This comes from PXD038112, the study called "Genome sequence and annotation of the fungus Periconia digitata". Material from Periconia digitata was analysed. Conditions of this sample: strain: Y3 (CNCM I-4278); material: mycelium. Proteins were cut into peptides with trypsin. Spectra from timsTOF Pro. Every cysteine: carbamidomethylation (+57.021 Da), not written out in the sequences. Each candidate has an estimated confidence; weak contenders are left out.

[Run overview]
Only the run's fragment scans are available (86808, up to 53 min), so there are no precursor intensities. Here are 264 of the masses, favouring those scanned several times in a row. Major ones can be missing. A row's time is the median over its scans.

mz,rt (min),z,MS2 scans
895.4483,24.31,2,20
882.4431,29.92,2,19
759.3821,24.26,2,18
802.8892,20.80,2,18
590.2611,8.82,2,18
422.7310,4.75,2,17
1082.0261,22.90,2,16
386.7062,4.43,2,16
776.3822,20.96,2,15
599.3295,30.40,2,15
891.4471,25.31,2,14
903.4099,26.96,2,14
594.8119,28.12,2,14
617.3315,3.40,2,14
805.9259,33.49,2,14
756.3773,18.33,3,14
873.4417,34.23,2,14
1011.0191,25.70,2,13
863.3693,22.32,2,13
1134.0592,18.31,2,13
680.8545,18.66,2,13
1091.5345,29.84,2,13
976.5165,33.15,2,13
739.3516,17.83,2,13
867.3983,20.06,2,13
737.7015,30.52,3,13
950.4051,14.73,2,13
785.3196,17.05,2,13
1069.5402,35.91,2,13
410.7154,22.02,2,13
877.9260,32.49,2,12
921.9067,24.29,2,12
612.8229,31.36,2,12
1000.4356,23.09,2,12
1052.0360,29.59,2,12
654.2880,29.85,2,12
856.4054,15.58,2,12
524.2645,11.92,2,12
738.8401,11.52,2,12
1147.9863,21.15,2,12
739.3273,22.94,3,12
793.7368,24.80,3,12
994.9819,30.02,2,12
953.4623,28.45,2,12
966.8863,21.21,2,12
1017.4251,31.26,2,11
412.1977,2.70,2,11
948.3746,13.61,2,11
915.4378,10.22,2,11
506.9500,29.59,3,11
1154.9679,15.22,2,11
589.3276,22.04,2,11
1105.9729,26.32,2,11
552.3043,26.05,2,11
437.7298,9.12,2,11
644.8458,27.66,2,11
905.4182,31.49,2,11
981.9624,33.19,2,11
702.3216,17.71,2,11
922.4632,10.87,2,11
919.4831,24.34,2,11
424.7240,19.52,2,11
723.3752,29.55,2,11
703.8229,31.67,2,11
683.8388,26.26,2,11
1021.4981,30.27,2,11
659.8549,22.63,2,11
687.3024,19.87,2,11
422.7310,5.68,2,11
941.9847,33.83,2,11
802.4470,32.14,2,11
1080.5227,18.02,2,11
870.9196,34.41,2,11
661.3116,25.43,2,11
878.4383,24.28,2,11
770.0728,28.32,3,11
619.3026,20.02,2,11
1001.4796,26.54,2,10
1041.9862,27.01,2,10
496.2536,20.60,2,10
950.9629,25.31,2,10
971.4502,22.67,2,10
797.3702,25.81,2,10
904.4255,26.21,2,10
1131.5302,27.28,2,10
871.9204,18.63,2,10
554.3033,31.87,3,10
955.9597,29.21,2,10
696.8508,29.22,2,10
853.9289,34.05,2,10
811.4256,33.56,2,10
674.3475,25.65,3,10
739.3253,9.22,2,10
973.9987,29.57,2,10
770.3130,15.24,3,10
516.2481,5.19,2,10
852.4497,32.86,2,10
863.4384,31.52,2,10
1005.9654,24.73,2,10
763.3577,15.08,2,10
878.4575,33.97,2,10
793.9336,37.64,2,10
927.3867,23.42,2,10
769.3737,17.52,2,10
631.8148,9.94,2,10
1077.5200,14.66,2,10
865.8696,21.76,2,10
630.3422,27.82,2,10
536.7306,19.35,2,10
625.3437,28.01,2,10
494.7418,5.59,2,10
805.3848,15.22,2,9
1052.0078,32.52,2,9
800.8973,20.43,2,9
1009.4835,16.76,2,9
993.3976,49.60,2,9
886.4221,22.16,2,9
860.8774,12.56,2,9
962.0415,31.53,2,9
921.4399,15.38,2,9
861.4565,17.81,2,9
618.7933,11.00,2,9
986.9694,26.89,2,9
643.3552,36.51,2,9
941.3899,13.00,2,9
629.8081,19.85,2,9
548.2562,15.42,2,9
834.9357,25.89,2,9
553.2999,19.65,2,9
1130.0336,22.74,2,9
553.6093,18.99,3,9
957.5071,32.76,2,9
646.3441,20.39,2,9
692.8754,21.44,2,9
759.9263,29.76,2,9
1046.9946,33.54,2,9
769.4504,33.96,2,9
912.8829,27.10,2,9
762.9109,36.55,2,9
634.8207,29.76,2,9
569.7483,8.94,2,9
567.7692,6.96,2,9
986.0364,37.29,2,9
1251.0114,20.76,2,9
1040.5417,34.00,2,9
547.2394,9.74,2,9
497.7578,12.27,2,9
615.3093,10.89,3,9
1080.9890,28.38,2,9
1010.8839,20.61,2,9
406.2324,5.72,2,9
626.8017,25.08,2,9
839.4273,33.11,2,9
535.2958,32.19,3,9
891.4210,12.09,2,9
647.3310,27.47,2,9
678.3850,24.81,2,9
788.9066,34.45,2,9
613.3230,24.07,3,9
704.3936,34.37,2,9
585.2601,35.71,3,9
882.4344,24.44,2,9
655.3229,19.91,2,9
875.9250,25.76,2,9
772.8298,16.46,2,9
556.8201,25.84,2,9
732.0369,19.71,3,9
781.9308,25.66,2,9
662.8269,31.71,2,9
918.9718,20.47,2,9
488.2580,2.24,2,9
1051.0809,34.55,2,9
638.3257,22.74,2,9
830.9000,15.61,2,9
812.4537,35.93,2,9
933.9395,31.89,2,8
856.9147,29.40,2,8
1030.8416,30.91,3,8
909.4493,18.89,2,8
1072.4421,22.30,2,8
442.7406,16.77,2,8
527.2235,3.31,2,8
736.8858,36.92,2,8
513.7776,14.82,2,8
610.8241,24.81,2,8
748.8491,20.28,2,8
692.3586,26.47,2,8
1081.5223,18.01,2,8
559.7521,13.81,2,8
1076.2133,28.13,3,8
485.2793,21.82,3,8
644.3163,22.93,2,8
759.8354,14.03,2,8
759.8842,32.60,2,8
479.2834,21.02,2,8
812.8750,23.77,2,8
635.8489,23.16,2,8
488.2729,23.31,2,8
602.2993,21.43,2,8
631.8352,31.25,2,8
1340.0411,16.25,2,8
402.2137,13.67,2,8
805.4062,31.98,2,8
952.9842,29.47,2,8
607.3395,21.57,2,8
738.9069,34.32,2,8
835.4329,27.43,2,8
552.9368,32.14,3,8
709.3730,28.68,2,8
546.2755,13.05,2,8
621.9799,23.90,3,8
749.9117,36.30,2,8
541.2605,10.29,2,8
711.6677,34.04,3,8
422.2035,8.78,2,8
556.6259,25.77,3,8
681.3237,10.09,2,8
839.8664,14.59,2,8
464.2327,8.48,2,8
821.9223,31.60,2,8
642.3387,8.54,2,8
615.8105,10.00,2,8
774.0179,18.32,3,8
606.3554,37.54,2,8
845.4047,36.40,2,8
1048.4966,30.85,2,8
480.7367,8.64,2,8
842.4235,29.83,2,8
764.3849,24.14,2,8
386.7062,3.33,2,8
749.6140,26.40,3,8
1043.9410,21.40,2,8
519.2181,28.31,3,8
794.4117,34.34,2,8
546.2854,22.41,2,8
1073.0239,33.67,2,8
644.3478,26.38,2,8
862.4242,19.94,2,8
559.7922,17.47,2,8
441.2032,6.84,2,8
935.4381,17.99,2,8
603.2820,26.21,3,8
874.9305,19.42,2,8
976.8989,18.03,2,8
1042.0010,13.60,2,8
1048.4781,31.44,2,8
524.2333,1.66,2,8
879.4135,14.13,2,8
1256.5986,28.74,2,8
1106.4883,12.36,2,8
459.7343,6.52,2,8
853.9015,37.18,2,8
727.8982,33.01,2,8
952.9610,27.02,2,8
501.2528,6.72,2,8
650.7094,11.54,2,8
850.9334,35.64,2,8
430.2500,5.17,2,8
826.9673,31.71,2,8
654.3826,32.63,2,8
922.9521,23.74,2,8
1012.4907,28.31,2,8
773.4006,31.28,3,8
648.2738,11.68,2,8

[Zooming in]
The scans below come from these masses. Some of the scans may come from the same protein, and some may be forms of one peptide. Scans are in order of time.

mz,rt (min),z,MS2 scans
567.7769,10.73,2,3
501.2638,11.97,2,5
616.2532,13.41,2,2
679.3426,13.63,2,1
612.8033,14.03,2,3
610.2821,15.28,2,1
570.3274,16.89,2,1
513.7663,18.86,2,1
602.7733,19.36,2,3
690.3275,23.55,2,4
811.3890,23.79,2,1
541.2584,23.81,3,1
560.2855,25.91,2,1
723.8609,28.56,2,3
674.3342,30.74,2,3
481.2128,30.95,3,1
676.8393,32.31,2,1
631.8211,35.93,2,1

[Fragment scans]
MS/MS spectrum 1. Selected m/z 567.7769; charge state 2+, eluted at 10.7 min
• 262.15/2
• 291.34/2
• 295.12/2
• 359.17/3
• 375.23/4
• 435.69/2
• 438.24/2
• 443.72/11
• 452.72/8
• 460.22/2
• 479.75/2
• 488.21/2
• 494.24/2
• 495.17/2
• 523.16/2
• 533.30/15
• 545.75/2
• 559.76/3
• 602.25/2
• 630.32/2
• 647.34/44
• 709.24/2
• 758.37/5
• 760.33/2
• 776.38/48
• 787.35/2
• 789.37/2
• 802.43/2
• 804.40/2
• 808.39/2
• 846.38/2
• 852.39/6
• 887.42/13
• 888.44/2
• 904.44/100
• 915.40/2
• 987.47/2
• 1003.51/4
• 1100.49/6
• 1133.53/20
Possible sequences:
- MVQENGTLSR [0.99]
Assignments:
262.15,y(2)
359.17,b(3)
375.23,y(3)
443.72,y(8)-H2O++
452.72,y(8)++
460.22,a(4)
488.21,b(4)
533.30,y(5)
602.25,b(5)
630.32,y(6)-NH3
647.34,y(6)
758.37,y(7)-H2O
760.33,b(7)
776.38,y(7)
887.42,y(8)-NH3
904.44,y(8)
1003.51,y(9)

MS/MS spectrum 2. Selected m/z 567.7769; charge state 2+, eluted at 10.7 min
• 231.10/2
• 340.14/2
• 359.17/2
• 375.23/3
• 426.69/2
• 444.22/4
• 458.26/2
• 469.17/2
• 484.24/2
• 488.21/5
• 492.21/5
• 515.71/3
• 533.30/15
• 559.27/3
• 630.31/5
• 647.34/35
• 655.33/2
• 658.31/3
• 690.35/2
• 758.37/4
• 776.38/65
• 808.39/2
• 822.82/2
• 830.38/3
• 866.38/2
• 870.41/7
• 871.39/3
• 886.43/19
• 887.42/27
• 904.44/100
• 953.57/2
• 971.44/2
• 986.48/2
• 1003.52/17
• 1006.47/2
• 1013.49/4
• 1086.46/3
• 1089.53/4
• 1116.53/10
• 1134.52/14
The same precursor as scan 1 and at about the same time. The peaks in common include that scan's b(4), y(3), y(5), y(6), y(7) and y(8).
Possible sequences:
- MVQENGTLSR [0.99]
Assignments:
375.23,y(3)
488.21,b(4)
533.30,y(5)
630.31,y(6)-NH3
647.34,y(6)
758.37,y(7)-H2O
776.38,y(7)
886.43,y(8)-H2O
887.42,y(8)-NH3
904.44,y(8)
986.48,y(9)-NH3

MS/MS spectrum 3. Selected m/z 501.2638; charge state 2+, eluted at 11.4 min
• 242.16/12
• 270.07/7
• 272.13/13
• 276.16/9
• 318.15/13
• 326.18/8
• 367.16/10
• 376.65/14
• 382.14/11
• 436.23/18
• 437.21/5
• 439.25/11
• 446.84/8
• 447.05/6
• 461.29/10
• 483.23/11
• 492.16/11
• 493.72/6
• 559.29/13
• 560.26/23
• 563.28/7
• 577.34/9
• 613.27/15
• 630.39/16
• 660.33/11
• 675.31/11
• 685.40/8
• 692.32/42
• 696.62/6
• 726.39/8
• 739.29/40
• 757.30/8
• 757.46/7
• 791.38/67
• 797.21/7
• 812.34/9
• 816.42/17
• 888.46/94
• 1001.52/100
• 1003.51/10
Possible sequences:
- LPVEGTETR [0.98]
Assignments:
276.16,y(2)
439.25,b(4)
563.28,y(5)
692.32,y(6)
791.38,y(7)
888.46,y(8)
1001.52,parent

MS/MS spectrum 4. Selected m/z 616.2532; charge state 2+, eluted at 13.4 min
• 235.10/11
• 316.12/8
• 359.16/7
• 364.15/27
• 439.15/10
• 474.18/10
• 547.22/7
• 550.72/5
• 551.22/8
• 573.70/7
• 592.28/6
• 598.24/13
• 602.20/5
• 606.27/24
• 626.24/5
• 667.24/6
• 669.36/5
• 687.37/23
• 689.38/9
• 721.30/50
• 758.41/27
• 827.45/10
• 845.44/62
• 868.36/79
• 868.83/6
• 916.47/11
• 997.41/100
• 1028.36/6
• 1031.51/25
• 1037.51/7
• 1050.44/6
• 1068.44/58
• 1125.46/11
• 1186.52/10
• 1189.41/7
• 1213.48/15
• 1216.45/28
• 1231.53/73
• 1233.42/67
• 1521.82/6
Possible sequences:
- YAEFDESGEGK [0.99]
Assignments:
235.10,b(2)
364.15,b(3)
606.27,y(6)
626.24,b(5)
721.30,y(7)
868.36,y(8)
997.41,y(9)
1050.44,y(10)-H2O
1068.44,y(10)

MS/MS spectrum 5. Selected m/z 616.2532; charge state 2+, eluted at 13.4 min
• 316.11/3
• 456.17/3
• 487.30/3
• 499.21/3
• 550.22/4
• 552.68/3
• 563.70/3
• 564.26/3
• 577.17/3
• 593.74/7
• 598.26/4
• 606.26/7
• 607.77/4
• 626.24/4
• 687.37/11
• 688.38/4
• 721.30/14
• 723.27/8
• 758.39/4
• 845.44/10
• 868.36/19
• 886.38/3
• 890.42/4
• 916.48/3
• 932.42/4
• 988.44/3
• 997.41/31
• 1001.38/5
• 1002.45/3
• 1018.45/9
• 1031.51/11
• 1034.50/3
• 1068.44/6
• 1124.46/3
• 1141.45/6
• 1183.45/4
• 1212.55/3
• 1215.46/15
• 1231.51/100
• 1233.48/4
The same precursor as scan 4 and at about the same time. The peaks in common include that scan's b(5), y(6), y(7), y(8), y(9) and y(10).
Possible sequences:
- YAEFDESGEGK [0.99]
Assignments:
499.21,y(9)++
606.26,y(6)
626.24,b(5)
721.30,y(7)
868.36,y(8)
997.41,y(9)
1068.44,y(10)

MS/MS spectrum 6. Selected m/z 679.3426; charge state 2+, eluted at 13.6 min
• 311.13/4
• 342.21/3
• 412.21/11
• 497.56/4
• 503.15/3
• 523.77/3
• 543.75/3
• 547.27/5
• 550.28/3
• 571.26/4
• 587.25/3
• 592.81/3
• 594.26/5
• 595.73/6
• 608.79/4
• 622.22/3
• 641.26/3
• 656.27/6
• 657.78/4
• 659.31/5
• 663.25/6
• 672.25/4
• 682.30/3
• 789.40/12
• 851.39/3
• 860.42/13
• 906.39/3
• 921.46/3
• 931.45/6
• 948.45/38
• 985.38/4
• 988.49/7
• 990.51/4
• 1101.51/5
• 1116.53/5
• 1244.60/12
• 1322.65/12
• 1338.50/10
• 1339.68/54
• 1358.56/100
Possible sequences:
- QLQQAIESPSEK [0.90]
Assignments:
342.21,a(3)
547.27,y(5)
550.28,y(10)-NH3++
789.40,y(7)
860.42,y(8)
988.49,y(9)
1116.53,y(10)

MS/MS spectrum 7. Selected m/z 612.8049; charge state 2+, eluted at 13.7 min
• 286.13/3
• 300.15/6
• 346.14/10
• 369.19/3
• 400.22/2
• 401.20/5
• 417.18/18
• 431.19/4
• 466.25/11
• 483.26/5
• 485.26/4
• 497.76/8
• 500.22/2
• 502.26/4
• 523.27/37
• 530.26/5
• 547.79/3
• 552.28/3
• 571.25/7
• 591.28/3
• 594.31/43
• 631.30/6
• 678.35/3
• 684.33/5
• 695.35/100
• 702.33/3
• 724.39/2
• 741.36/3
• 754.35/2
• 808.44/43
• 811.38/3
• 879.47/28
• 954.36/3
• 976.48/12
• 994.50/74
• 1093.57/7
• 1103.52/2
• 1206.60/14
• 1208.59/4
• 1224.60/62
Possible sequences:
- MVDALTAGPGHR [0.99]
Assignments:
300.15,int. DAL
346.14,b(3)
369.19,y(3)
401.20,int. DALT
417.18,b(4)
466.25,y(4)
497.76,y(10)++
502.26,a(5)
523.27,y(5)
530.26,b(5)
594.31,y(6)
631.30,b(6)
684.33,b(7)-H2O
695.35,y(7)
741.36,b(8)-H2O
808.44,y(8)
879.47,y(9)
976.48,y(10)-H2O
994.50,y(10)
1093.57,y(11)
1224.60,parent

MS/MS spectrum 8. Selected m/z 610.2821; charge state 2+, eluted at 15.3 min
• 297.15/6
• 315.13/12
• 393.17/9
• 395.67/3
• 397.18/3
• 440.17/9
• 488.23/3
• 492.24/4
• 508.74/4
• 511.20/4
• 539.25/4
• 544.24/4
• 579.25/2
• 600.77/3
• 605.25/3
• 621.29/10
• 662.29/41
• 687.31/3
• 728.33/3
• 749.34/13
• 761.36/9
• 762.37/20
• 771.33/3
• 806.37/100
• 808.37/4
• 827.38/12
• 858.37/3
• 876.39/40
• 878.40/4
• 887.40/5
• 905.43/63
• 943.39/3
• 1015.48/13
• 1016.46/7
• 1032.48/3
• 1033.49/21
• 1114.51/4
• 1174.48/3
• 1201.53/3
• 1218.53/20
Possible sequences:
- DAQVGQEVDMK [0.99]
Assignments:
315.13,b(3)
393.17,y(3)
397.18,b(4)-NH3
492.24,y(4)
508.74,y(9)-NH3++
621.29,y(5)
749.34,y(6)
806.37,y(7)
827.38,b(8)
905.43,y(8)
1015.48,y(9)-H2O
1016.46,y(9)-NH3
1033.49,y(9)

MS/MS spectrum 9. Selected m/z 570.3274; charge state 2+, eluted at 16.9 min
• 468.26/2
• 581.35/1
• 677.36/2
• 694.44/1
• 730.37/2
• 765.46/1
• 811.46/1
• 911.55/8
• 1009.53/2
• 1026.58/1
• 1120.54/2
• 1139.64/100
Possible sequences:
- LDEALIRPGR [0.90]
Assignments:
581.35,y(5)-NH3
694.44,y(6)-NH3
765.46,y(7)-NH3
811.46,b(7)
911.55,y(8)
1009.53,y(9)-NH3
1026.58,y(9)

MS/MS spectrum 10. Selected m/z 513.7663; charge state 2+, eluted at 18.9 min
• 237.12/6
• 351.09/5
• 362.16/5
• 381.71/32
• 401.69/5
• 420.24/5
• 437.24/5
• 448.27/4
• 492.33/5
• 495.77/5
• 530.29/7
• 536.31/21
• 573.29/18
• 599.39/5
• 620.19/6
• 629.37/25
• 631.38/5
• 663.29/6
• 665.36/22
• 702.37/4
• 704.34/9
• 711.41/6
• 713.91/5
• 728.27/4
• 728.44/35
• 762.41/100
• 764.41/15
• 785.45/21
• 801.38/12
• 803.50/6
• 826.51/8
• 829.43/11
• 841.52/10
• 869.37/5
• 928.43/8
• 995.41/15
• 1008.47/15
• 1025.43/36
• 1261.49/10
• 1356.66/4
Possible sequences:
- TYPEVYVR [0.99]
Assignments:
381.71,y(6)++
437.24,y(3)
536.31,y(4)
665.36,y(5)
762.41,y(6)

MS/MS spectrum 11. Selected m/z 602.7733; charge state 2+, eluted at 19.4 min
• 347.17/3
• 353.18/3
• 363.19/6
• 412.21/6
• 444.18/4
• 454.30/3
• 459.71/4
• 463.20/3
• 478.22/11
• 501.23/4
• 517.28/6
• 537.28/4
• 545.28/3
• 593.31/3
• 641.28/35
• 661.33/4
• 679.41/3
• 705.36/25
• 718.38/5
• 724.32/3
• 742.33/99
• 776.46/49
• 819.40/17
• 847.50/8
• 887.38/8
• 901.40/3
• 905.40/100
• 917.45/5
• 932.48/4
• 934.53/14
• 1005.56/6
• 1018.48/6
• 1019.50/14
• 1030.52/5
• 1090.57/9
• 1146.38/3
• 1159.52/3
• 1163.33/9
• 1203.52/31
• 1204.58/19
Possible sequences:
- DALYTYDSTR [0.99]
Assignments:
363.19,y(3)
478.22,y(4)
501.23,y(8)-NH3++
641.28,y(5)
724.32,y(6)-H2O
742.33,y(6)
887.38,y(7)-H2O
905.40,y(7)
1018.48,y(8)
Likely co-fragmented peptide: SIASAPPQPPIK/2 at m/z 603.34, with y(4) 454.30, y(6) 679.41, y(7) 776.46, y(8) 847.50, y(9) 934.53, y(10) 1005.56

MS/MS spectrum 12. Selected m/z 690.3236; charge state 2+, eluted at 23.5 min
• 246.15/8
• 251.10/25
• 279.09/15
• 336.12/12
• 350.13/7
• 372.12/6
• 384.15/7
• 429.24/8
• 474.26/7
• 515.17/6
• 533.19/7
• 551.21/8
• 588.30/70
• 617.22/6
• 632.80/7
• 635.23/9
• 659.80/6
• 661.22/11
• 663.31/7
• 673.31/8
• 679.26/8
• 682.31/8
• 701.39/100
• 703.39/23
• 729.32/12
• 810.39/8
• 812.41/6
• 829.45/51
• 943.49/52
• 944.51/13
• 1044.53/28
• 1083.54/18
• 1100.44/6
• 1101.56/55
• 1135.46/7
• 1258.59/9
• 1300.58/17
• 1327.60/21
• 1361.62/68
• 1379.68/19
Possible sequences:
- DYGTNQINDLAR [0.99]
Assignments:
246.15,y(2)
251.10,a(2)
336.12,b(3)
474.26,y(4)
533.19,b(5)-H2O
551.21,b(5)
588.30,y(5)
632.80,y(11)++
679.26,b(6)
701.39,y(6)
812.41,y(7)-NH3
829.45,y(7)
943.49,y(8)
1044.53,y(9)
1083.54,y(10)-H2O
1101.56,y(10)

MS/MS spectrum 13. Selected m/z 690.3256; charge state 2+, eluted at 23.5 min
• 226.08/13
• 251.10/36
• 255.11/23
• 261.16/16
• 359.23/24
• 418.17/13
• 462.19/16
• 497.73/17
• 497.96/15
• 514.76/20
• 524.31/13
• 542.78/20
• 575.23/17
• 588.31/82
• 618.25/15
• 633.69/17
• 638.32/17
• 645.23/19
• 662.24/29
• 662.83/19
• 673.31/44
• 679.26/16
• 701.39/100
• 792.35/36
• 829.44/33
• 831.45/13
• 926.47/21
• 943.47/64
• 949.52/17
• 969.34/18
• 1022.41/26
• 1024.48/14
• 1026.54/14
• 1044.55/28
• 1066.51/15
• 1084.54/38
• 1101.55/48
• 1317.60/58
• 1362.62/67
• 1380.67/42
Same precursor as scan 12 and at about the same time. Shared peaks include scan 12's b(6), y(5), y(6), y(7), y(8), y(9) and y(10).
Possible sequences:
- DYGTNQINDLAR [0.99]
Assignments:
251.10,a(2)
359.23,y(3)
542.78,y(10)-NH3++
588.31,y(5)
662.24,b(6)-NH3
679.26,b(6)
701.39,y(6)
792.35,b(7)
829.44,y(7)
926.47,y(8)-NH3
943.47,y(8)
1026.54,y(9)-H2O
1044.55,y(9)
1084.54,y(10)-NH3
1101.55,y(10)

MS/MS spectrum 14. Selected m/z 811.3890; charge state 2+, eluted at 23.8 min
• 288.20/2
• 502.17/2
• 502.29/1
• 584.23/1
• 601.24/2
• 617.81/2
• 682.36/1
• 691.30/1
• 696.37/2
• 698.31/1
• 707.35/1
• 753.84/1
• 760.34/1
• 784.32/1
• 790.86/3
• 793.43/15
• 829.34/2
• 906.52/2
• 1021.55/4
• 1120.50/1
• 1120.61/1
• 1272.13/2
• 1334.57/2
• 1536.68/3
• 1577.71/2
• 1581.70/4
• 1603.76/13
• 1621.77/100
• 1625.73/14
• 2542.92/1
Possible sequences:
- EEENVDLPGHVDIR [0.99]
Assignments:
288.20,y(2)
502.17,b(4)
502.29,y(4)
601.24,b(5)
682.36,y(12)++
696.37,y(6)
793.43,y(7)
829.34,b(7)
906.52,y(8)
1021.55,y(9)
1120.50,b(10)
1120.61,y(10)
1334.57,b(12)
1621.77,parent

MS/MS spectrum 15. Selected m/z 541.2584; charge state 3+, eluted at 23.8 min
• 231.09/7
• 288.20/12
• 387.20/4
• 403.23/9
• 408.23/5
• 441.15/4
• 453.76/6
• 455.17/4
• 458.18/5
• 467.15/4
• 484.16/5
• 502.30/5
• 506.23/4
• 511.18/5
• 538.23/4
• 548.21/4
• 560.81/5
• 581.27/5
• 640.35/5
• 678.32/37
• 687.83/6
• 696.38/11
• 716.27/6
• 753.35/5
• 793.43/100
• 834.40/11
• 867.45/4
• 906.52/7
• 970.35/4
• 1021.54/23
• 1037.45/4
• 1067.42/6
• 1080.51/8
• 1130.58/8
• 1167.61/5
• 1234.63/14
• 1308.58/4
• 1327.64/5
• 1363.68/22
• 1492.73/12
Same neutral mass as scan 14, at another charge and at about the same time. Recurring here: scan 14's y(2), y(4), y(6), y(7), y(8) and y(9).
Possible sequences:
- EEENVDLPGHVDIR [0.99]
Assignments:
231.09,a(2)
288.20,y(2)
403.23,y(3)
453.76,y(8)++
458.18,int. ENVD
484.16,b(4)-H2O
502.30,y(4)
560.81,y(10)++
696.38,y(6)
716.27,b(6)
793.43,y(7)
906.52,y(8)
1021.54,y(9)
1234.63,y(11)
1363.68,y(12)
1492.73,y(13)

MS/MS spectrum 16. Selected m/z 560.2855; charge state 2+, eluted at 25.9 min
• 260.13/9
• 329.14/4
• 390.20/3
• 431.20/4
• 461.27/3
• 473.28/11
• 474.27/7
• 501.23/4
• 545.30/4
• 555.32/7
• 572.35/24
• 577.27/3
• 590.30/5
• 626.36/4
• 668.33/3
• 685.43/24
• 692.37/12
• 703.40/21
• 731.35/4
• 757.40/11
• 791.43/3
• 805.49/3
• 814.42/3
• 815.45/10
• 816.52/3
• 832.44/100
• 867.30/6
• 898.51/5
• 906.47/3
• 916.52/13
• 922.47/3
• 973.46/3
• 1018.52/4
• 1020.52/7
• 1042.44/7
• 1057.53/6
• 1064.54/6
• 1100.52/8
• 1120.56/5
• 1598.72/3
Possible sequences:
- TWELENSIK [0.99]
Assignments:
260.13,a(2)
461.27,y(4)
590.30,y(5)
703.40,y(6)
814.42,y(7)-H2O
832.44,y(7)
973.46,b(8)
1018.52,y(8)

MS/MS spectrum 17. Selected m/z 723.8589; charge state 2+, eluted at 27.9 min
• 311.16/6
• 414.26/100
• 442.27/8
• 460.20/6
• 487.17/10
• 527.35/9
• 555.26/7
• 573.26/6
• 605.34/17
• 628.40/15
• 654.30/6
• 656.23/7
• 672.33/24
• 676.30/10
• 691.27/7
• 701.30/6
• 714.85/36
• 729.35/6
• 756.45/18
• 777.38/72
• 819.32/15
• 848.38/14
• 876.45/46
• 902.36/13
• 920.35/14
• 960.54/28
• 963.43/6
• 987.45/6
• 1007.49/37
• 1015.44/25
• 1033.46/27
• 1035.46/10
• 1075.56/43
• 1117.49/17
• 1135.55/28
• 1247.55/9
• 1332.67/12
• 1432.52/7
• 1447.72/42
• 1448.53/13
Possible sequences:
- GGAGEDGFQTIPLGK [0.99]
Assignments:
414.26,y(4)
487.17,b(6)
527.35,y(5)
628.40,y(6)
691.27,b(8)
714.85,parent-H2O++
756.45,y(7)
819.32,b(9)
902.36,b(10)-H2O
920.35,b(10)
960.54,y(9)
1015.44,b(11)-H2O
1033.46,b(11)
1075.56,y(10)
1332.67,y(13)

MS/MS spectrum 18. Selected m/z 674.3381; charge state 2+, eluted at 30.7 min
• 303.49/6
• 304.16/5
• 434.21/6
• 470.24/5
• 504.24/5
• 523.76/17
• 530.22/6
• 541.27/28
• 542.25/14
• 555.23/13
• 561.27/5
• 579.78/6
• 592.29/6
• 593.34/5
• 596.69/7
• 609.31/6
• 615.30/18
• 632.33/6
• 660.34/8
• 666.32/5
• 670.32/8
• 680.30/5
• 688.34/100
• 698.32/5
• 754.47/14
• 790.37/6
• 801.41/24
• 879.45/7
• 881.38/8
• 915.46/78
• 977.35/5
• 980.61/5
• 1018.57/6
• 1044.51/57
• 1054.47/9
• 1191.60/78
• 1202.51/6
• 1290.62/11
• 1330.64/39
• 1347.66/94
Possible sequences:
- GVFENIFADAHK [0.99]
Assignments:
304.16,b(3)
470.24,y(4)
530.22,b(5)-NH3
541.27,y(5)
592.29,b(11)-H2O++
660.34,b(6)
670.32,y(6)-H2O
688.34,y(6)
790.37,b(7)-NH3
801.41,y(7)
915.46,y(8)
1044.51,y(9)
1290.62,y(11)
1347.66,parent

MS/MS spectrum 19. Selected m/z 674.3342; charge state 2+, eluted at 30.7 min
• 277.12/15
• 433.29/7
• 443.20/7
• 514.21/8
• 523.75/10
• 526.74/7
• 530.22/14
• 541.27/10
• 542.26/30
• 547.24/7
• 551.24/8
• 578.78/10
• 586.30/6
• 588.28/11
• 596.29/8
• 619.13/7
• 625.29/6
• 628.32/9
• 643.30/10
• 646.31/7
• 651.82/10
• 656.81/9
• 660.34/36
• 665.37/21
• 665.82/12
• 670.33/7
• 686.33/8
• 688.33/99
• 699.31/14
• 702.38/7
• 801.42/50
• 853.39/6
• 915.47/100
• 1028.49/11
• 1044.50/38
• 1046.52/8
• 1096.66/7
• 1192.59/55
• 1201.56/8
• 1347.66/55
The same precursor as scan 18 and at about the same time. The peaks in common include scan 18's b(6), y(5), y(6), y(7), y(8) and y(9).
Possible sequences:
- GVFENIFADAHK [0.99]
Assignments:
530.22,b(5)-NH3
541.27,y(5)
547.24,b(5)
596.29,y(10)++
643.30,b(6)-NH3
660.34,b(6)
665.82,parent-NH3++
670.33,y(6)-H2O
688.33,y(6)
801.42,y(7)
915.47,y(8)
1044.50,y(9)
1201.56,b(11)
1347.66,parent

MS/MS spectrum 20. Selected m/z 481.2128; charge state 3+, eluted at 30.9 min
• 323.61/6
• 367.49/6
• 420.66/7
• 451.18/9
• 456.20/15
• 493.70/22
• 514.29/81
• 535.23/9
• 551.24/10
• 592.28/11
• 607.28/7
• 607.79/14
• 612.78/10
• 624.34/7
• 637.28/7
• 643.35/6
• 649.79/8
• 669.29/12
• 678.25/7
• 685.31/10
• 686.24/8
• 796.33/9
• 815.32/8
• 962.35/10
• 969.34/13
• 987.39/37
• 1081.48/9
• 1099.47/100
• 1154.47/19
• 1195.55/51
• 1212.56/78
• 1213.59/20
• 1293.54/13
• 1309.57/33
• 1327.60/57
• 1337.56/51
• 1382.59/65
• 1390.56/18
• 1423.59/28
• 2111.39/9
Possible sequences: none found

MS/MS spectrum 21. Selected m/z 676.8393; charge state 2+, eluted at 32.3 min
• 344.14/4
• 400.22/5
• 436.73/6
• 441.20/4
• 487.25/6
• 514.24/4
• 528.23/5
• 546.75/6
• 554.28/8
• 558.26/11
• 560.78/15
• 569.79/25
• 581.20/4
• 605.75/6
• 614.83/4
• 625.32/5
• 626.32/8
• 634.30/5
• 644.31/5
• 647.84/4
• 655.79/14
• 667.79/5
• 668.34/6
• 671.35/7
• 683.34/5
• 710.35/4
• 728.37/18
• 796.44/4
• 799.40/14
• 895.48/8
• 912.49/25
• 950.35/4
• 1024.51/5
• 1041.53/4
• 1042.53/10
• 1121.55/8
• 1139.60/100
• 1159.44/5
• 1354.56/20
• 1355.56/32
Possible sequences: not identified

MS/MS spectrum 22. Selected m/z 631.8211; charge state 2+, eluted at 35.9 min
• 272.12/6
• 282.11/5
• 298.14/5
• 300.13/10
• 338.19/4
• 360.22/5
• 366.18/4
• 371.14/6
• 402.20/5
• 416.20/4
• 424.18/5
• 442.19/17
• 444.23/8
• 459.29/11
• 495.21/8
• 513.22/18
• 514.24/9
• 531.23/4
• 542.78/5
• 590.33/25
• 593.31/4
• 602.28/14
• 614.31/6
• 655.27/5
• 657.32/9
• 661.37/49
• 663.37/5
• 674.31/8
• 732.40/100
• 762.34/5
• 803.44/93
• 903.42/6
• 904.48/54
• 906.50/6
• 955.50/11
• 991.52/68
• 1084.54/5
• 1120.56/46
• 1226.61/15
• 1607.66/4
Possible sequences:
- ASAETAARLMEL [0.75]
Assignments:
442.19,b(5)-H2O
444.23,y(8)-NH3++
513.22,b(6)-H2O
531.23,b(6)
602.28,b(7)
661.37,y(5)
732.40,y(6)
803.44,y(7)
904.48,y(8)

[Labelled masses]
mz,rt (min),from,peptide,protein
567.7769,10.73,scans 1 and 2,MVQENGTLSR,COP9 signalosome complex subunit 5 (A0A9W4UDN2)
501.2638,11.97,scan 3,LPVEGTETR,COP9 signalosome complex subunit 5 (A0A9W4UDN2)
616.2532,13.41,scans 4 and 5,YAEFDESGEGK,Mitochondrial chaperone BCS1 (A0A9W4URX3)
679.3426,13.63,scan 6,QLQQAIESPSEK,LAA1-like C-terminal TPR repeats domain-containing protein (A0A9W4UCU5)
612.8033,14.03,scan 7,MVDALTAGPGHR,Mitochondrial chaperone BCS1 (A0A9W4URX3)
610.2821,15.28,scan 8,DAQVGQEVDMK,COP9 signalosome complex subunit 5 (A0A9W4UDN2)
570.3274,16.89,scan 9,LDEALIRPGR,Mitochondrial chaperone BCS1 (A0A9W4URX3)
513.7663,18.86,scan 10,TYPEVYVR,COP9 signalosome complex subunit 5 (A0A9W4UDN2)
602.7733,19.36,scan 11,DALYTYDSTR,COP9 signalosome complex subunit 5 (A0A9W4UDN2)
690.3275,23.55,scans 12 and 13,DYGTNQINDLAR,COP9 signalosome complex subunit 5 (A0A9W4UDN2)
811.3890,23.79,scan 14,EEENVDLPGHVDIR,Mitochondrial chaperone BCS1 (A0A9W4URX3)
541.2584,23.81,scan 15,EEENVDLPGHVDIR,Mitochondrial chaperone BCS1 (A0A9W4URX3)
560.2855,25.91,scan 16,TWELENSIK,COP9 signalosome complex subunit 5 (A0A9W4UDN2)
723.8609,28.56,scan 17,GGAGEDGFQTIPLGK,COP9 signalosome complex subunit 5 (A0A9W4UDN2)
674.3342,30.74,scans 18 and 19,GVFENIFADAHK,Mitochondrial chaperone BCS1 (A0A9W4URX3)
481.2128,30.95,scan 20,no label,-
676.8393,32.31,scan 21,no label,-
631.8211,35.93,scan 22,ASAETAARLMEL (uncertain),"LAA1-like C-terminal TPR repeats domain-containing protein (A0A9W4UCU5), if the peptide is right"

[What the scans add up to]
- Scans 1, 2, 3, 8, 10, 11, 12, 13, 16 and 17: 8 peptides of COP9 signalosome complex subunit 5 (PDIGIT_LOCUS5421, A0A9W4UDN2). These scans cover residues 7-15, 22-31, 94-102, 184-191, 202-216, 266-277, 279-288 and 336-346 of its 347 residues.
- Scans 4, 5, 7, 9, 14, 15, 18 and 19: 5 peptides of Mitochondrial chaperone BCS1 (PDIGIT_LOCUS13510, A0A9W4URX3). These scans cover residues 197-208, 386-395, 418-428 and 466-491 of its 491 residues.